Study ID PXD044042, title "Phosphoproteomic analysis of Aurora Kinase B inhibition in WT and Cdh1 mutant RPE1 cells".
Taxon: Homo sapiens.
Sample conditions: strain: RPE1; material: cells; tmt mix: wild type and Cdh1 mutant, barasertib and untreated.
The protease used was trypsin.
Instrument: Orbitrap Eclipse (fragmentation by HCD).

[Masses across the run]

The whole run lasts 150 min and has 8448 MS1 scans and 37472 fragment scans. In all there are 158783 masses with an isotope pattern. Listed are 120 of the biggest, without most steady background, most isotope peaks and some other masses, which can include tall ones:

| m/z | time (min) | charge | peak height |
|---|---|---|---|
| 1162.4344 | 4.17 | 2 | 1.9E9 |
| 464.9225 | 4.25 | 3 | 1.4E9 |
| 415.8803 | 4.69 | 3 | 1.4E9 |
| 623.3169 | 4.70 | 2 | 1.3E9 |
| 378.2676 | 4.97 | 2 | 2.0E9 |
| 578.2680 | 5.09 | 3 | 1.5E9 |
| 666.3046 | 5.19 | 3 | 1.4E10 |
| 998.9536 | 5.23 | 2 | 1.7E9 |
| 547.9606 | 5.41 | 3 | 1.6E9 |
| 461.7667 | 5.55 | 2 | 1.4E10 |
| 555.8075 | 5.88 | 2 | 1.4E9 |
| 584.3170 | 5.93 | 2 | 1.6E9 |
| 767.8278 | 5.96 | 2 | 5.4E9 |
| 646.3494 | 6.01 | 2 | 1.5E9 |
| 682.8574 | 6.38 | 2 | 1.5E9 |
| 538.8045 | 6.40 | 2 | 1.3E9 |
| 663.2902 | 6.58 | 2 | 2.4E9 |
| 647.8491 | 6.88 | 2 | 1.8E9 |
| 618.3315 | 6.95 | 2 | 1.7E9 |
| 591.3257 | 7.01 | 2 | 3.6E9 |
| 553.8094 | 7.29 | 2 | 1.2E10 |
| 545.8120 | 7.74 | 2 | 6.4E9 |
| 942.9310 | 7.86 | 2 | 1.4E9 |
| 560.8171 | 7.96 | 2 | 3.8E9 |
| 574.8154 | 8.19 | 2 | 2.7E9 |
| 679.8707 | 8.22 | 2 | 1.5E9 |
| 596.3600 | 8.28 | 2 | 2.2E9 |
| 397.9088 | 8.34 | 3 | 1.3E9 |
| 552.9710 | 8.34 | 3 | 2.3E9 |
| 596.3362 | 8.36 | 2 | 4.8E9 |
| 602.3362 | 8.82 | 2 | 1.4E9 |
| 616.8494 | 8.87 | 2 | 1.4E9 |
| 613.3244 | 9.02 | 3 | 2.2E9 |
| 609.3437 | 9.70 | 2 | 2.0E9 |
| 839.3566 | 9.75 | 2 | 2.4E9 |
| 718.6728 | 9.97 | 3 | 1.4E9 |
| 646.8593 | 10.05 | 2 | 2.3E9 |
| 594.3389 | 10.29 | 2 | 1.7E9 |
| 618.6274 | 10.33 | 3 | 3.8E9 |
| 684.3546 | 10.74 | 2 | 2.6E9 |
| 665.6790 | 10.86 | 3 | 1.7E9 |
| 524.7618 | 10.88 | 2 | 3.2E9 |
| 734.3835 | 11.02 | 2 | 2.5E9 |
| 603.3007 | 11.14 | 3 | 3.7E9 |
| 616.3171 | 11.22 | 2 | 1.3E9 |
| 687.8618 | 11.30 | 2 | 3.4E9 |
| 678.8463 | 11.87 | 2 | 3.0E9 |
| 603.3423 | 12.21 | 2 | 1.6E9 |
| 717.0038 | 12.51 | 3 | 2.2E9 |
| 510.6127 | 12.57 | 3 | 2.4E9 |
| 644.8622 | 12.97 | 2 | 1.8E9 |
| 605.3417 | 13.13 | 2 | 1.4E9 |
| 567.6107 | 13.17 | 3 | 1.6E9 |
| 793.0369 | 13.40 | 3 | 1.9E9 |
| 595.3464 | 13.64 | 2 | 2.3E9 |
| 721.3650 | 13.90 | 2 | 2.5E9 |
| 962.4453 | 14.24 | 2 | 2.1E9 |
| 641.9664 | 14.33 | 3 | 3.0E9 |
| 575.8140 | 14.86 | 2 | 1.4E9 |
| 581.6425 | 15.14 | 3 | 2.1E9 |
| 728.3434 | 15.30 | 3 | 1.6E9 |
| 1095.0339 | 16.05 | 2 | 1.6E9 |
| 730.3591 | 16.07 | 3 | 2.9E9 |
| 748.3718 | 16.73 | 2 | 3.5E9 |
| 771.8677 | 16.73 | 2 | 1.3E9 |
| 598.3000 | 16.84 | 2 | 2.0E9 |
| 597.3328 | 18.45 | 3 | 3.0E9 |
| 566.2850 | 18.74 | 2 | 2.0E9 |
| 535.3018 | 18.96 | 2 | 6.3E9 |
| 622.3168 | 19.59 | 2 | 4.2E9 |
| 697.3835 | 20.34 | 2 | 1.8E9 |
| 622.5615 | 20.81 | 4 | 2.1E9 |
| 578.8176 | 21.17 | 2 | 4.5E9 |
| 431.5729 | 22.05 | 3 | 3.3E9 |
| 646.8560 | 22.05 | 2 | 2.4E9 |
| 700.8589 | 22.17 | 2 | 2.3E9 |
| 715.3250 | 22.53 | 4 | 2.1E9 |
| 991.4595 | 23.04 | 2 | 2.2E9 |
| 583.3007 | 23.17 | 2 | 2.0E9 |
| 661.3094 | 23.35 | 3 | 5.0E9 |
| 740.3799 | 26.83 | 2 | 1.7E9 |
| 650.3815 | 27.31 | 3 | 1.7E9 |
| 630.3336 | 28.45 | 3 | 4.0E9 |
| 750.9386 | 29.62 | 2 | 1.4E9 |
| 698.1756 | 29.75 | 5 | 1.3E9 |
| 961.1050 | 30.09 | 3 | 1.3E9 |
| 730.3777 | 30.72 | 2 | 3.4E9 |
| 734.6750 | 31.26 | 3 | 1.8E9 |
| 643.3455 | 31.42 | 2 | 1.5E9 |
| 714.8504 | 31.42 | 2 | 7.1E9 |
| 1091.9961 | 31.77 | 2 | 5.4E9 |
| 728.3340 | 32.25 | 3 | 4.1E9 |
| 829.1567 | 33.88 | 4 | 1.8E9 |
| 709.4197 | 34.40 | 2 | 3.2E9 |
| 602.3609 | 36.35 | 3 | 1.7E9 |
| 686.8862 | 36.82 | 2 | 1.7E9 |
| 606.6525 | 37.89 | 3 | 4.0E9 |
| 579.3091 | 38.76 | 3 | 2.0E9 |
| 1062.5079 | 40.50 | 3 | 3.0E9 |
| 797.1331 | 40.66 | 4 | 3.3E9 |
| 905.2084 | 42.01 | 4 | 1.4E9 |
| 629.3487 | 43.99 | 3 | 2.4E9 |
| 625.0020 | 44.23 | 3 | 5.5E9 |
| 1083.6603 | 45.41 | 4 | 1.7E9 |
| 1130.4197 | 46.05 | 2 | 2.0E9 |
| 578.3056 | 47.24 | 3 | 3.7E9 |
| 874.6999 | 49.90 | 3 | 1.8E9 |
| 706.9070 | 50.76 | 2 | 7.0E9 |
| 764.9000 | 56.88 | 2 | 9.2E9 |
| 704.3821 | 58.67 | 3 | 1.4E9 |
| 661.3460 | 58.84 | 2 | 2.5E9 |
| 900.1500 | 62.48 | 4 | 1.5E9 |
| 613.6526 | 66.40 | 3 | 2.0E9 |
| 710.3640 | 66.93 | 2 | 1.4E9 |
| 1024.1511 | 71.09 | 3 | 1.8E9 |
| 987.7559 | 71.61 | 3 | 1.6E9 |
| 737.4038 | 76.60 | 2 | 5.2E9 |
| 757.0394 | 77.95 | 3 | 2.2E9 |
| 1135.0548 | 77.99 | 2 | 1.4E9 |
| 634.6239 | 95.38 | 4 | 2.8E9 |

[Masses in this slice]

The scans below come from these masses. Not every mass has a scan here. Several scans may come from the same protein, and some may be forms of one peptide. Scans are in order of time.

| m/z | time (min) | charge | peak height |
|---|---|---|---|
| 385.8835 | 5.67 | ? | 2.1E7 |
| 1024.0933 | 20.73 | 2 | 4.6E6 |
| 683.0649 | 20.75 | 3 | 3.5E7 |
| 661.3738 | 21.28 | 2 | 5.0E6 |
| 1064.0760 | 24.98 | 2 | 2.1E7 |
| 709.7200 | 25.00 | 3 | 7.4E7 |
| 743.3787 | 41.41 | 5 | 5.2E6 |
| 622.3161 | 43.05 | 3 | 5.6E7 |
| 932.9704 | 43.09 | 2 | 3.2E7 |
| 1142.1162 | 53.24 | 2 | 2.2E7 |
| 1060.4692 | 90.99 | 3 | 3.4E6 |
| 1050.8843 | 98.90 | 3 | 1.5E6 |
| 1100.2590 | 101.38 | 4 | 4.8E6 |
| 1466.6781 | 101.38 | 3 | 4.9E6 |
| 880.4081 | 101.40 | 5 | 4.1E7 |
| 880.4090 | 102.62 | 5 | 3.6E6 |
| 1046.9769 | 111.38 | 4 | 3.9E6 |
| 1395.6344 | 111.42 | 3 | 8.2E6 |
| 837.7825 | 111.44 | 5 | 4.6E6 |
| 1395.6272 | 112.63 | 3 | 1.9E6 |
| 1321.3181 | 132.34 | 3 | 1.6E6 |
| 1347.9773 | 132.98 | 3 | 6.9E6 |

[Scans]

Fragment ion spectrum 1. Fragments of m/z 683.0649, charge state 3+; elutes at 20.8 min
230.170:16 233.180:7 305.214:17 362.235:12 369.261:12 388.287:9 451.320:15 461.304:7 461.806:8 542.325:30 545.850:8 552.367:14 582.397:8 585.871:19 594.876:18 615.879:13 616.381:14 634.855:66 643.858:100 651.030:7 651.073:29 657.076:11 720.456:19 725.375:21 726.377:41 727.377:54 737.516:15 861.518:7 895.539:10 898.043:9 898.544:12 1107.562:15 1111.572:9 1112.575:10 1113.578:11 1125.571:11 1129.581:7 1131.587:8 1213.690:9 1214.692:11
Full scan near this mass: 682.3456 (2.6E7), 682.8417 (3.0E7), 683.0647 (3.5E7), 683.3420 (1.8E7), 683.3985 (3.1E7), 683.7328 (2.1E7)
Potential peptides:
- (tmtpro)-K(tmtpro)PSPAAS(ph)PATK(tmtpro): 0.90
Source protein: MICAL-like protein 1 (MICALL1, Q8N3F8)
Interpreted peaks:
m/z 305.214: whole tag
m/z 369.261: b1^2
m/z 451.320: y1
m/z 461.304: b3^2
m/z 461.806: b3^2 iso1
m/z 552.367: y2
m/z 720.456: y4
m/z 737.516: b1

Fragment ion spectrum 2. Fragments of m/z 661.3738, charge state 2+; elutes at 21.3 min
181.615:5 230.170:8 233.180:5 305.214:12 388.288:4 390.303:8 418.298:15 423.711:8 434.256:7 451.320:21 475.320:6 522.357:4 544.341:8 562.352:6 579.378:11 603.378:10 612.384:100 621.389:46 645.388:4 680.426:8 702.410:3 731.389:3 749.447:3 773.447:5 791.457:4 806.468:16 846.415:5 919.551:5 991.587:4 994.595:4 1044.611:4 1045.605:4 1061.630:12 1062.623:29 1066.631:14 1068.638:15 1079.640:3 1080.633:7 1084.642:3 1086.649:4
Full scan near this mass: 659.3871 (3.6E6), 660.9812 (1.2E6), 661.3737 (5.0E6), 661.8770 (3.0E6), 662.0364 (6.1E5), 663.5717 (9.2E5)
Potential peptides:
- (tmtpro)-LGS(ph)TGAK(tmtpro): 0.95
Source protein: DNA-binding protein SATB1 (SATB1, Q01826)
Interpreted peaks:
m/z 305.214: whole tag
m/z 390.303: a1
m/z 418.298: b1
m/z 451.320: y1
m/z 475.320: b2
m/z 522.357: y2
m/z 544.341: b3-H3PO4
m/z 562.352: y3-NH3
m/z 579.378: y3
m/z 612.384: prec-H3PO4^2
m/z 645.388: b4-H3PO4
m/z 680.426: y4
m/z 702.410: b5-H3PO4
m/z 749.447: y5-H3PO4
m/z 773.447: b6-H3PO4
m/z 806.468: y6-H3PO4

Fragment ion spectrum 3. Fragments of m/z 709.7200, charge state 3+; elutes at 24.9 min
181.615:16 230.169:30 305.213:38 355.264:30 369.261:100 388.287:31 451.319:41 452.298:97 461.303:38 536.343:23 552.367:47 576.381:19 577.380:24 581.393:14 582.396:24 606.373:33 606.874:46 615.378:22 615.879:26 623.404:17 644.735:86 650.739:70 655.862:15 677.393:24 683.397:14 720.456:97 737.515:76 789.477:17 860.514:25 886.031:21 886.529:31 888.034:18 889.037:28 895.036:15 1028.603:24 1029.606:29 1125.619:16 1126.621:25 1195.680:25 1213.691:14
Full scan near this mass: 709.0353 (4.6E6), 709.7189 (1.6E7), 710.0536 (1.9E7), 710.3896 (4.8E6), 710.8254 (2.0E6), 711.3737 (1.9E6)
Against scan 1, this peptide measures about 79.97 Da heavier. The peaks in common include scan 1's b1, b1^2, y1, y2 and y4.
Potential peptides:
- (tmtpro)-K(tmtpro)PS(ph)PAAS(ph)PATK(tmtpro): 0.99
Source protein: MICAL-like protein 1 (MICALL1, Q8N3F8)
Interpreted peaks:
m/z 305.213: whole tag
m/z 369.261: b1^2
m/z 451.319: y1
m/z 452.298: b3-H3PO4^2
m/z 536.343: b5-H3PO4^2
m/z 552.367: y2
m/z 606.373: y3-NH3
m/z 623.404: y3
m/z 720.456: y4
m/z 737.515: b1
m/z 789.477: y5-H3PO4
m/z 860.514: y6-H3PO4
m/z 1028.603: y8-H3PO4
m/z 1029.606: y8-H3PO4 iso1

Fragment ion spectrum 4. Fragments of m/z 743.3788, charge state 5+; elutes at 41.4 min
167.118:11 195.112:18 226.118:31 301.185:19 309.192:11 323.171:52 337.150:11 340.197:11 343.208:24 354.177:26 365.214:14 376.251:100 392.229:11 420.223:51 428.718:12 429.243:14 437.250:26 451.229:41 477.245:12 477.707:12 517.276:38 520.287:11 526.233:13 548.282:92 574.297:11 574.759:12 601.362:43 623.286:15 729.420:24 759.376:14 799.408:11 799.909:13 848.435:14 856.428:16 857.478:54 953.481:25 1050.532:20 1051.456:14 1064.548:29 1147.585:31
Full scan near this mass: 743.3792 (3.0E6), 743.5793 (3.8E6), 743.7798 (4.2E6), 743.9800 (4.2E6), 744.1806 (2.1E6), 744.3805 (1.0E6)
Potential peptides:
- (tmtpro)-APQQQPPPQQPPPPQPPPQQPPPPPSYS(ph)PAR: 0.75
- (tmtpro)-APQQQPPPQQPPPPQPPPQQPPPPPS(ph)YSPAR: 0.15
The site of the modification is ambiguous.
Source protein: Heterogeneous nuclear ribonucleoprotein U-like protein 1 (HNRNPUL1, Q9BUJ2)
Interpreted peaks, assuming the first:
m/z 167.118: internal PP-CO
m/z 195.112: internal PP
m/z 226.118: internal PQ
m/z 323.171: internal QPP
m/z 343.208: y3
m/z 354.177: internal PQQ
m/z 376.251: b1
m/z 420.223: internal QPPP
m/z 428.718: y8-H3PO4^2
m/z 451.229: internal QQPP
m/z 477.245: y9-H3PO4^2
m/z 477.707: y8^2
m/z 517.276: internal PPPPQ
m/z 526.233: y9^2
m/z 548.282: internal PPPQQ
m/z 574.297: y11-H3PO4^2
m/z 574.759: y10^2
m/z 601.362: b3
m/z 623.286: y11^2
m/z 729.420: b4
m/z 759.376: y7-H3PO4
m/z 799.408: y15-H3PO4^2
m/z 799.909: y15-H3PO4^2 iso1
m/z 856.428: y8-H3PO4
m/z 857.478: b5
m/z 953.481: y9-H3PO4
m/z 1050.532: y10-H3PO4
m/z 1051.456: y9
m/z 1147.585: y11-H3PO4

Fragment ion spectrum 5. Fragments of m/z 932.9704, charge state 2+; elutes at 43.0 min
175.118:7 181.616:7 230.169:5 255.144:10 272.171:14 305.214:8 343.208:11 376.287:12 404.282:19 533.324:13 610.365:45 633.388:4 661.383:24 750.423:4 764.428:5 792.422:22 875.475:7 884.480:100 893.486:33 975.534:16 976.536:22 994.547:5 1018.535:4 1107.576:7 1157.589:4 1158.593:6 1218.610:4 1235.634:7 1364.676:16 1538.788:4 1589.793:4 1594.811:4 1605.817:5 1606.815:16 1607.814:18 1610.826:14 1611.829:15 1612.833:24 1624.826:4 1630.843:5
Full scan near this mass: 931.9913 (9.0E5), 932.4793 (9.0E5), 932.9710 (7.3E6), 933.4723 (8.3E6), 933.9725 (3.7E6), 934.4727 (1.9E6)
Potential peptides:
- (tmtpro)-VEQMPQAS(ph)PGLAPR: 0.99
Source protein: MICAL-like protein 1 (MICALL1, Q8N3F8)
Interpreted peaks:
m/z 175.118: y1
m/z 255.144: y2-NH3
m/z 272.171: y2
m/z 305.214: whole tag
m/z 343.208: y3
m/z 376.287: a1
m/z 404.282: b1
m/z 533.324: b2
m/z 610.365: y6
m/z 633.388: a3
m/z 661.383: b3
m/z 750.423: y8-H3PO4
m/z 764.428: a4
m/z 792.422: b4
m/z 975.534: y10-H3PO4
m/z 1157.589: b8-H3PO4

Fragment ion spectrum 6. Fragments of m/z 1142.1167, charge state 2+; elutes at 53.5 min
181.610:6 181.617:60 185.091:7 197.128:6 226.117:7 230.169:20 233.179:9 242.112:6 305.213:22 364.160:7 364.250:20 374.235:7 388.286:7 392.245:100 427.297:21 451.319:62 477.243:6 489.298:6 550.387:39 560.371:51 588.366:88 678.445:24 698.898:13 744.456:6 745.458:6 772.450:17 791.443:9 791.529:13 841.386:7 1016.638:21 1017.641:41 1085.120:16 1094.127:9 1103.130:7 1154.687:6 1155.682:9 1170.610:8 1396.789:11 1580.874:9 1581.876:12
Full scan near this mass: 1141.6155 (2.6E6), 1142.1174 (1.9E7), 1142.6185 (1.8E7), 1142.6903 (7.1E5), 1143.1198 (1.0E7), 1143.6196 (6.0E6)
Potential peptides:
- (tmtpro)-SPVPSPGSSS(ph)PQLQVK(tmtpro): 0.50
- (tmtpro)-SPVPSPGS(ph)SSPQLQVK(tmtpro): 0.25
- (tmtpro)-SPVPSPGSS(ph)SPQLQVK(tmtpro): 0.20
The site of the modification is ambiguous.
Source protein: MICAL-like protein 1 (MICALL1, Q8N3F8)
Interpreted peaks, assuming the first:
m/z 185.091: internal PS
m/z 197.128: internal PV
m/z 226.117: internal PQ
m/z 242.112: internal SPG
m/z 305.213: whole tag
m/z 364.250: a1
m/z 392.245: b1
m/z 451.319: y1
m/z 489.298: b2
m/z 550.387: y2
m/z 560.371: a3
m/z 588.366: b3
m/z 678.445: y3
m/z 744.456: a5
m/z 772.450: b5
m/z 791.529: y4
m/z 1016.638: y6

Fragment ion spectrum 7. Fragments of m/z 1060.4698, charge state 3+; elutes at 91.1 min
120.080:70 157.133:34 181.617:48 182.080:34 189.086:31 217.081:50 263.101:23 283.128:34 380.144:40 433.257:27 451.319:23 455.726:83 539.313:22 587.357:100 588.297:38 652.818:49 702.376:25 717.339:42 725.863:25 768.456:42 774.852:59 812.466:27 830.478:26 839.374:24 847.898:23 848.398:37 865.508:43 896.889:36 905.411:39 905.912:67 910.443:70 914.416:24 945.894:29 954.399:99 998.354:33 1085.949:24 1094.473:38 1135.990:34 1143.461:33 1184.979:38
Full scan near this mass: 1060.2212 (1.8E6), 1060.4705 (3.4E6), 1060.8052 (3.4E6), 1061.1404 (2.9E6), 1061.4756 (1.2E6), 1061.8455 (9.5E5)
Potential peptides:
- (tmtpro)-GRS(ph)PQPPAEEDEDDFDDTLVAIDTY: 0.90
Source protein: Heterogeneous nuclear ribonucleoprotein U-like protein 1 (HNRNPUL1, Q9BUJ2)
Interpreted peaks:
m/z 120.080: imm F
m/z 182.080: y1
m/z 189.086: internal DT-CO
m/z 217.081: internal DT
m/z 263.101: internal DF
m/z 283.128: y2
m/z 380.144: y3-H2O
m/z 455.726: b5^2
m/z 539.313: b8-H3PO4^2
m/z 587.357: b3-H3PO4
m/z 588.297: b8^2
m/z 652.818: b9^2
m/z 717.339: b10^2
m/z 725.863: b11-H3PO4^2
m/z 774.852: b11^2
m/z 812.466: b5-H3PO4
m/z 839.374: b12^2
m/z 847.898: b13-H3PO4^2
m/z 848.398: b13-H3PO4^2 iso1
m/z 896.889: b13^2
m/z 905.411: b14-H3PO4^2
m/z 905.912: b14-H3PO4^2 iso1
m/z 910.443: b5
m/z 945.894: b14-NH3^2
m/z 954.399: b14^2
m/z 1184.979: b18-NH3^2

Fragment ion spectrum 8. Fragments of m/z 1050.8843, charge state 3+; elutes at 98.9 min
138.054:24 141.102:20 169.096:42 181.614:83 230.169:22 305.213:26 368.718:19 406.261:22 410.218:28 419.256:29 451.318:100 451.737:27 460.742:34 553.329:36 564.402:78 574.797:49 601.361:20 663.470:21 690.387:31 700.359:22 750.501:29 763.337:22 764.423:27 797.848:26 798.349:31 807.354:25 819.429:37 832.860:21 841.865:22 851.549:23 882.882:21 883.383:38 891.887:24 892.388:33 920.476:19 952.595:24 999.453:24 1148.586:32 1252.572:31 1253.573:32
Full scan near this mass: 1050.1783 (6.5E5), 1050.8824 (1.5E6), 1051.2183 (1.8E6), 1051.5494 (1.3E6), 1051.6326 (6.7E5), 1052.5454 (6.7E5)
Potential peptides:
- (tmtpro)-TFHETLDC(cam)C(cam)GSSTLTALTTSVLK(tmtpro): 0.99
Source protein: CD81 antigen (CD81, P60033)
Interpreted peaks:
m/z 305.213: whole tag
m/z 406.261: b1
m/z 410.218: b4^2
m/z 451.318: y1
m/z 451.737: b5-H2O^2
m/z 460.742: b5^2
m/z 553.329: b2
m/z 564.402: y2
m/z 574.797: b7^2
m/z 663.470: y3
m/z 690.387: b3
m/z 750.501: y4
m/z 763.337: b10^2
m/z 797.848: b11-H2O^2
m/z 798.349: b11-H2O^2 iso1
m/z 819.429: b4
m/z 851.549: y5
m/z 891.887: b13-H2O^2
m/z 892.388: b13-H2O^2 iso1
m/z 920.476: b5
m/z 952.595: y6
m/z 1148.586: b7

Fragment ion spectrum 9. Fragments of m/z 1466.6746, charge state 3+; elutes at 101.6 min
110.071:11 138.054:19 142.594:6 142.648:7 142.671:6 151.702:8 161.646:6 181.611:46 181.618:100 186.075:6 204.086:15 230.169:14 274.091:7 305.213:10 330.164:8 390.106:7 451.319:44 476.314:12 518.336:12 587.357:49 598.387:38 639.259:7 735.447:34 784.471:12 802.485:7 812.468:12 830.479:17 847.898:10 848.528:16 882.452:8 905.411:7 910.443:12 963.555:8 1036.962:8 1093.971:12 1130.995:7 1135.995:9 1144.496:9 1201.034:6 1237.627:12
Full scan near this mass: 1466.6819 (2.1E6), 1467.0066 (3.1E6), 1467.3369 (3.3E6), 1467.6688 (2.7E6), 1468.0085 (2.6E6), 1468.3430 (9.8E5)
Potential peptides:
- (tmtpro)-GRS(ph)PQPPAEEDEDDFDDTLVAIDTYNC(cam)DLHFK(tmtpro): 0.90
Source protein: Heterogeneous nuclear ribonucleoprotein U-like protein 1 (HNRNPUL1, Q9BUJ2)
Interpreted peaks:
m/z 110.071: imm H
m/z 305.213: whole tag
m/z 330.164: internal DTL
m/z 390.106: internal NC(cam)D
m/z 451.319: y1
m/z 518.336: b2
m/z 587.357: b3-H3PO4
m/z 598.387: y2
m/z 639.259: internal PPAEED
m/z 735.447: y3
m/z 812.468: b5-H3PO4
m/z 847.898: b13-H3PO4^2
m/z 848.528: y4
m/z 882.452: a5
m/z 905.411: b14-H3PO4^2
m/z 910.443: b5
m/z 963.555: y5
m/z 1093.971: b17-H3PO4^2
m/z 1144.496: b18-H3PO4^2
m/z 1201.034: b19-H3PO4^2
m/z 1237.627: y7

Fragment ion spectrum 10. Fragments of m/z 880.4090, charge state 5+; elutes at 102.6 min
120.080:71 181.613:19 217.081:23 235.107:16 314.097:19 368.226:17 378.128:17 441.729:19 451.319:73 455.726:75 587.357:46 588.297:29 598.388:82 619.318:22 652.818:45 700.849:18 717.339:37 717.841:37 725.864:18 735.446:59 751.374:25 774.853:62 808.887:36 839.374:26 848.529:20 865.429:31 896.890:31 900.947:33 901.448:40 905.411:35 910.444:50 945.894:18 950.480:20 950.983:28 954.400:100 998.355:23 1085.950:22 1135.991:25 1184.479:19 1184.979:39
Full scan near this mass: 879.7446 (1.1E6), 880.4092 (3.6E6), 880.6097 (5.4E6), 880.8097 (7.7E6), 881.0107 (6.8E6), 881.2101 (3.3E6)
The same neutral mass as scan 9, at another charge. The peaks in common include scan 9's b5, y1, y2, y3 and y4.
Potential peptides:
- (tmtpro)-GRS(ph)PQPPAEEDEDDFDDTLVAIDTYNC(cam)DLHFK(tmtpro): 0.99
Source protein: Heterogeneous nuclear ribonucleoprotein U-like protein 1 (HNRNPUL1, Q9BUJ2)
Interpreted peaks:
m/z 120.080: imm F
m/z 217.081: internal DT
m/z 368.226: y3^2
m/z 378.128: internal DDF
m/z 451.319: y1
m/z 455.726: b5^2
m/z 587.357: b3-H3PO4
m/z 588.297: b8^2
m/z 598.388: y2
m/z 619.318: y7^2
m/z 652.818: b9^2
m/z 700.849: y8^2
m/z 717.339: b10^2
m/z 717.841: b10^2 iso1
m/z 725.864: b11-H3PO4^2
m/z 735.446: y3
m/z 751.374: y9^2
m/z 774.853: b11^2
m/z 808.887: y10^2
m/z 839.374: b12^2
m/z 848.529: y4
m/z 865.429: y11^2
m/z 896.890: b13^2
m/z 900.947: y12^2
m/z 901.448: y12^2 iso1
m/z 905.411: b14-H3PO4^2
m/z 910.444: b5
m/z 945.894: b14-NH3^2
m/z 950.480: y13^2
m/z 950.983: y13^2 iso1
m/z 954.400: b14^2
m/z 1184.479: b18-H2O^2
m/z 1184.979: b18-NH3^2

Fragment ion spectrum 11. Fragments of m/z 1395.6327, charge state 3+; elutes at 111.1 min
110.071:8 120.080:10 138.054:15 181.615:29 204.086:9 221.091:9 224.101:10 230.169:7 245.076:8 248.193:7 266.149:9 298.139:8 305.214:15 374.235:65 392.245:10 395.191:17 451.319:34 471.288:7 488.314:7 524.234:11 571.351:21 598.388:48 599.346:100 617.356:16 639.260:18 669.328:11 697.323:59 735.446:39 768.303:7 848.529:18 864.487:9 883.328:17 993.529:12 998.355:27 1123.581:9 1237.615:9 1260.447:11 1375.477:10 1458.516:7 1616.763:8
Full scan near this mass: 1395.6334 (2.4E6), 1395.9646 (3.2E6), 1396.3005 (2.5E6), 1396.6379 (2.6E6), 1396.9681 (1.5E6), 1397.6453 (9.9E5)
Compared with scan 9, this peptide measures about 213.13 Da lighter. The peaks in common include scan 9's y1, y2, y3 and y4. Shifted by that mass: scan 9's b5 to 697.323 (b3 here).
Potential peptides:
- (tmtpro)-S(ph)PQPPAEEDEDDFDDTLVAIDTYNC(cam)DLHFK(tmtpro): 0.90
Source protein: Heterogeneous nuclear ribonucleoprotein U-like protein 1 (HNRNPUL1, Q9BUJ2)
Interpreted peaks:
m/z 110.071: imm H
m/z 120.080: imm F
m/z 245.076: internal ED
m/z 266.149: internal PPA
m/z 298.139: internal PAE
m/z 305.214: whole tag
m/z 395.191: internal PPAE
m/z 451.319: y1
m/z 471.288: b2-H3PO4
m/z 524.234: internal PPAEE
m/z 598.388: y2
m/z 599.346: b3-H3PO4
m/z 639.260: internal PPAEED
m/z 669.328: a3
m/z 697.323: b3
m/z 735.446: y3
m/z 848.529: y4
m/z 864.487: b6-H3PO4
m/z 993.529: b7-H3PO4
m/z 1123.581: y6
m/z 1616.763: y10

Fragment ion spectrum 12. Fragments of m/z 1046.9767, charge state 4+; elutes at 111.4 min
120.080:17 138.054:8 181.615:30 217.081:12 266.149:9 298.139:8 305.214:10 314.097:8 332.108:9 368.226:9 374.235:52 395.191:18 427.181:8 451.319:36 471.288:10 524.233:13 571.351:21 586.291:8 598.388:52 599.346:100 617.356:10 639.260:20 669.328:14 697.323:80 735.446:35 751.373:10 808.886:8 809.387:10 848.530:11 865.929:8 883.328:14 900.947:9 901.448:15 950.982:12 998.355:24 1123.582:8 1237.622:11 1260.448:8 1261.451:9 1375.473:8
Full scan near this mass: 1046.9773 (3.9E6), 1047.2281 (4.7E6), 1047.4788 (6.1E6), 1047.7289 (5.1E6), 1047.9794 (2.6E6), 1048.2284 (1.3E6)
Same neutral mass as scan 11, in a different charge state and at about the same time. The peaks in common include scan 11's b3, y1, y2, y3, y4 and y6.
Potential peptides:
- (tmtpro)-S(ph)PQPPAEEDEDDFDDTLVAIDTYNC(cam)DLHFK(tmtpro): 0.90
Source protein: Heterogeneous nuclear ribonucleoprotein U-like protein 1 (HNRNPUL1, Q9BUJ2)
Interpreted peaks:
m/z 120.080: imm F
m/z 217.081: internal DT
m/z 266.149: internal PPA
m/z 298.139: internal PAE
m/z 305.214: whole tag
m/z 314.097: internal DDT-H2O
m/z 332.108: internal DDT
m/z 368.226: y3^2
m/z 395.191: internal PPAE
m/z 427.181: internal PAEE
m/z 451.319: y1
m/z 471.288: b2-H3PO4
m/z 524.233: internal PPAEE
m/z 598.388: y2
m/z 599.346: b3-H3PO4
m/z 639.260: internal PPAEED
m/z 669.328: a3
m/z 697.323: b3
m/z 735.446: y3
m/z 751.373: y9^2
m/z 808.886: y10^2
m/z 809.387: y10^2 iso1
m/z 848.530: y4
m/z 900.947: y12^2
m/z 901.448: y12^2 iso1
m/z 1123.582: y6
m/z 1237.622: y7

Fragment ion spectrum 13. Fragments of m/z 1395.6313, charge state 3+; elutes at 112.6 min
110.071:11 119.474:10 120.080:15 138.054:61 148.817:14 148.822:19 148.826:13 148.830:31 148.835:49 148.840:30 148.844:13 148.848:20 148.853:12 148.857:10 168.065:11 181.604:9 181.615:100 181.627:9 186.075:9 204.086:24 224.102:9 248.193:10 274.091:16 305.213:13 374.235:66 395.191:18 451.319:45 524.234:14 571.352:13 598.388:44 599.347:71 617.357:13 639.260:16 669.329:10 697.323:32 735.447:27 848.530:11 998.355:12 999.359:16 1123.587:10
The same precursor as scan 11. Recurring here: scan 11's b3, y1, y2, y3, y4 and y6.
Potential peptides:
- (tmtpro)-S(ph)PQPPAEEDEDDFDDTLVAIDTYNC(cam)DLHFK(tmtpro): 0.60
- other: 0.40
Source protein: Heterogeneous nuclear ribonucleoprotein U-like protein 1 (HNRNPUL1, Q9BUJ2), if the peptide is right
Interpreted peaks:
m/z 110.071: imm H
m/z 120.080: imm F
m/z 305.213: whole tag
m/z 395.191: internal PPAE
m/z 451.319: y1
m/z 524.234: internal PPAEE
m/z 598.388: y2
m/z 599.347: b3-H3PO4
m/z 639.260: internal PPAEED
m/z 669.329: a3
m/z 697.323: b3
m/z 735.447: y3
m/z 848.530: y4
m/z 1123.587: y6

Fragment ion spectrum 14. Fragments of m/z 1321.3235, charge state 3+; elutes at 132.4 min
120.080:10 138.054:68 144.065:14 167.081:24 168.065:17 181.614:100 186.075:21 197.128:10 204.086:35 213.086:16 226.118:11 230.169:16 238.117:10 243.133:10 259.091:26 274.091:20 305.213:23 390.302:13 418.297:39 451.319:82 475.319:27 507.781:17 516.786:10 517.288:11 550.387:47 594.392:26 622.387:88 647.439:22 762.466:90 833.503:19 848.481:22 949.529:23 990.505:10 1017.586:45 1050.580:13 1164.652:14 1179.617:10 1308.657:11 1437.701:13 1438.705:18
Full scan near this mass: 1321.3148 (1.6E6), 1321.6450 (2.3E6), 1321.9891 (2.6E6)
Potential peptides:
- (tmtpro)-IGFPETTEEELEEIASENSDC(cam)IFPSAPDVK(tmtpro): 0.99
Source protein: Serine-threonine kinase receptor-associated protein (STRAP, Q9Y3F4)
Interpreted peaks:
m/z 120.080: imm F
m/z 213.086: internal PD
m/z 243.133: internal EL
m/z 259.091: internal EE
m/z 305.213: whole tag
m/z 390.302: a1
m/z 418.297: b1
m/z 451.319: y1
m/z 475.319: b2
m/z 550.387: y2
m/z 594.392: a3
m/z 622.387: b3
m/z 762.466: y4
m/z 833.503: y5
m/z 848.481: b5
m/z 949.529: b6
m/z 1017.586: y7
m/z 1050.580: b7
m/z 1164.652: y8
m/z 1179.617: b8
m/z 1308.657: b9
m/z 1437.701: b10
m/z 1438.705: b10 iso1

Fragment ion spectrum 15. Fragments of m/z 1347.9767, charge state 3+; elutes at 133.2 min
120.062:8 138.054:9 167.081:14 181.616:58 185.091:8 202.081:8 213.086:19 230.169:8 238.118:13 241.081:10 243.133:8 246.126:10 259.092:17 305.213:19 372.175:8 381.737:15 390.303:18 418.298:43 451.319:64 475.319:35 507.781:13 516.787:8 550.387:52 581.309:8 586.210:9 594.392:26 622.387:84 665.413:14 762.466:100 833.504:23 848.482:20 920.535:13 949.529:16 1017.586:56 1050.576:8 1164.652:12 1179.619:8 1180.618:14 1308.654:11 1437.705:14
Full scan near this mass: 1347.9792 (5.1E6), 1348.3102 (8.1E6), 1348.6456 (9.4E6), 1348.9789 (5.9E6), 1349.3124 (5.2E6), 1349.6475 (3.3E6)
Relative to scan 14, this peptide measures about 79.96 Da heavier. Recurring here: that scan's b9, b10, y1, y2, y4, y5, y7 and y8.
Potential peptides:
- (tmtpro)-IGFPETTEEELEEIASENS(ph)DC(cam)IFPSAPDVK(tmtpro): 0.50
- (tmtpro)-IGFPETTEEELEEIAS(ph)ENSDC(cam)IFPSAPDVK(tmtpro): 0.50
The site of the modification is ambiguous.
Source protein: Serine-threonine kinase receptor-associated protein (STRAP, Q9Y3F4)
Interpreted peaks, assuming the first:
m/z 167.081: internal PS-H2O
m/z 185.091: internal PS
m/z 213.086: internal PD
m/z 241.081: internal EE-H2O
m/z 243.133: internal EL
m/z 259.092: internal EE
m/z 305.213: whole tag
m/z 372.175: internal EEL
m/z 381.737: y4^2
m/z 390.303: a1
m/z 418.298: b1
m/z 451.319: y1
m/z 475.319: b2
m/z 550.387: y2
m/z 594.392: a3
m/z 622.387: b3
m/z 665.413: y3
m/z 762.466: y4
m/z 833.504: y5
m/z 848.482: b5
m/z 920.535: y6
m/z 949.529: b6
m/z 1017.586: y7
m/z 1050.576: b7
m/z 1164.652: y8
m/z 1179.619: b8
m/z 1308.654: b9
m/z 1437.705: b10

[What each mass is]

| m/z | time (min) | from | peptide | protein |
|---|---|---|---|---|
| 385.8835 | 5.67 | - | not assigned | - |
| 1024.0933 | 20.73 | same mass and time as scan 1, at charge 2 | (tmtpro)-K(tmtpro)PSPAAS(ph)PATK(tmtpro) | MICALL1 |
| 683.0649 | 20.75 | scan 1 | (tmtpro)-K(tmtpro)PSPAAS(ph)PATK(tmtpro) | MICALL1 |
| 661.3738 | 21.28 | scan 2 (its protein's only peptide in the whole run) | (tmtpro)-LGS(ph)TGAK(tmtpro) | SATB1 (rests on one peptide) |
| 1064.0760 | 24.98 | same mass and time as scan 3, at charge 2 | (tmtpro)-K(tmtpro)PS(ph)PAAS(ph)PATK(tmtpro) | MICALL1 |
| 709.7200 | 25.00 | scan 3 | (tmtpro)-K(tmtpro)PS(ph)PAAS(ph)PATK(tmtpro) | MICALL1 |
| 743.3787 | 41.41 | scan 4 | (tmtpro)-APQQQPPPQQPPPPQPPPQQPPPPPSYS(ph)PAR (site uncertain) | HNRNPUL1 |
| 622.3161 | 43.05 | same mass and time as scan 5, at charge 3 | (tmtpro)-VEQMPQAS(ph)PGLAPR | MICALL1 |
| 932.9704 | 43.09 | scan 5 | (tmtpro)-VEQMPQAS(ph)PGLAPR | MICALL1 |
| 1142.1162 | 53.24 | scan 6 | (tmtpro)-SPVPSPGSSS(ph)PQLQVK(tmtpro) (site uncertain) | MICALL1 |
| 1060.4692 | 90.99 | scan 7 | (tmtpro)-GRS(ph)PQPPAEEDEDDFDDTLVAIDTY | HNRNPUL1 |
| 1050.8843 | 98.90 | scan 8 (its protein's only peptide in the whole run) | (tmtpro)-TFHETLDC(cam)C(cam)GSSTLTALTTSVLK(tmtpro) | CD81 (rests on one peptide) |
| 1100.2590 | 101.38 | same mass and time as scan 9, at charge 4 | (tmtpro)-GRS(ph)PQPPAEEDEDDFDDTLVAIDTYNC(cam)DLHFK(tmtpro) | HNRNPUL1 |
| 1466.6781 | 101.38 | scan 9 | (tmtpro)-GRS(ph)PQPPAEEDEDDFDDTLVAIDTYNC(cam)DLHFK(tmtpro) | HNRNPUL1 |
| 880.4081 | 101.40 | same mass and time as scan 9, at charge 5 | (tmtpro)-GRS(ph)PQPPAEEDEDDFDDTLVAIDTYNC(cam)DLHFK(tmtpro) | HNRNPUL1 |
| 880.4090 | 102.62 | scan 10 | (tmtpro)-GRS(ph)PQPPAEEDEDDFDDTLVAIDTYNC(cam)DLHFK(tmtpro) | HNRNPUL1 |
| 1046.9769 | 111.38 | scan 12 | (tmtpro)-S(ph)PQPPAEEDEDDFDDTLVAIDTYNC(cam)DLHFK(tmtpro) | HNRNPUL1 |
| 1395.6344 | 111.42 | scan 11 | (tmtpro)-S(ph)PQPPAEEDEDDFDDTLVAIDTYNC(cam)DLHFK(tmtpro) | HNRNPUL1 |
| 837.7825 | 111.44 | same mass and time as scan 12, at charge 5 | (tmtpro)-S(ph)PQPPAEEDEDDFDDTLVAIDTYNC(cam)DLHFK(tmtpro) | HNRNPUL1 |
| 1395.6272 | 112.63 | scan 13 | (tmtpro)-S(ph)PQPPAEEDEDDFDDTLVAIDTYNC(cam)DLHFK(tmtpro) (uncertain) | HNRNPUL1, if the peptide is right |
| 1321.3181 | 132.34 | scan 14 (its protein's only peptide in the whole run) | (tmtpro)-IGFPETTEEELEEIASENSDC(cam)IFPSAPDVK(tmtpro) | STRAP (rests on one peptide) |
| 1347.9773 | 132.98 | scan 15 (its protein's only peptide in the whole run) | (tmtpro)-IGFPETTEEELEEIASENS(ph)DC(cam)IFPSAPDVK(tmtpro) (site uncertain) | STRAP (rests on one peptide) |

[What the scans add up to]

- Scans 1, 3, 5 and 6: 3 peptides of MICAL-like protein 1 (MICALL1, Q8N3F8). These scans cover residues 571-584, 612-627 and 638-648 of its 863 residues.
- Scans 4, 7, 9, 10, 11 and 12: 4 peptides of Heterogeneous nuclear ribonucleoprotein U-like protein 1 (HNRNPUL1, Q9BUJ2). These scans cover residues 192-223 and 691-721 of its 856 residues. Scan 13 may belong here too.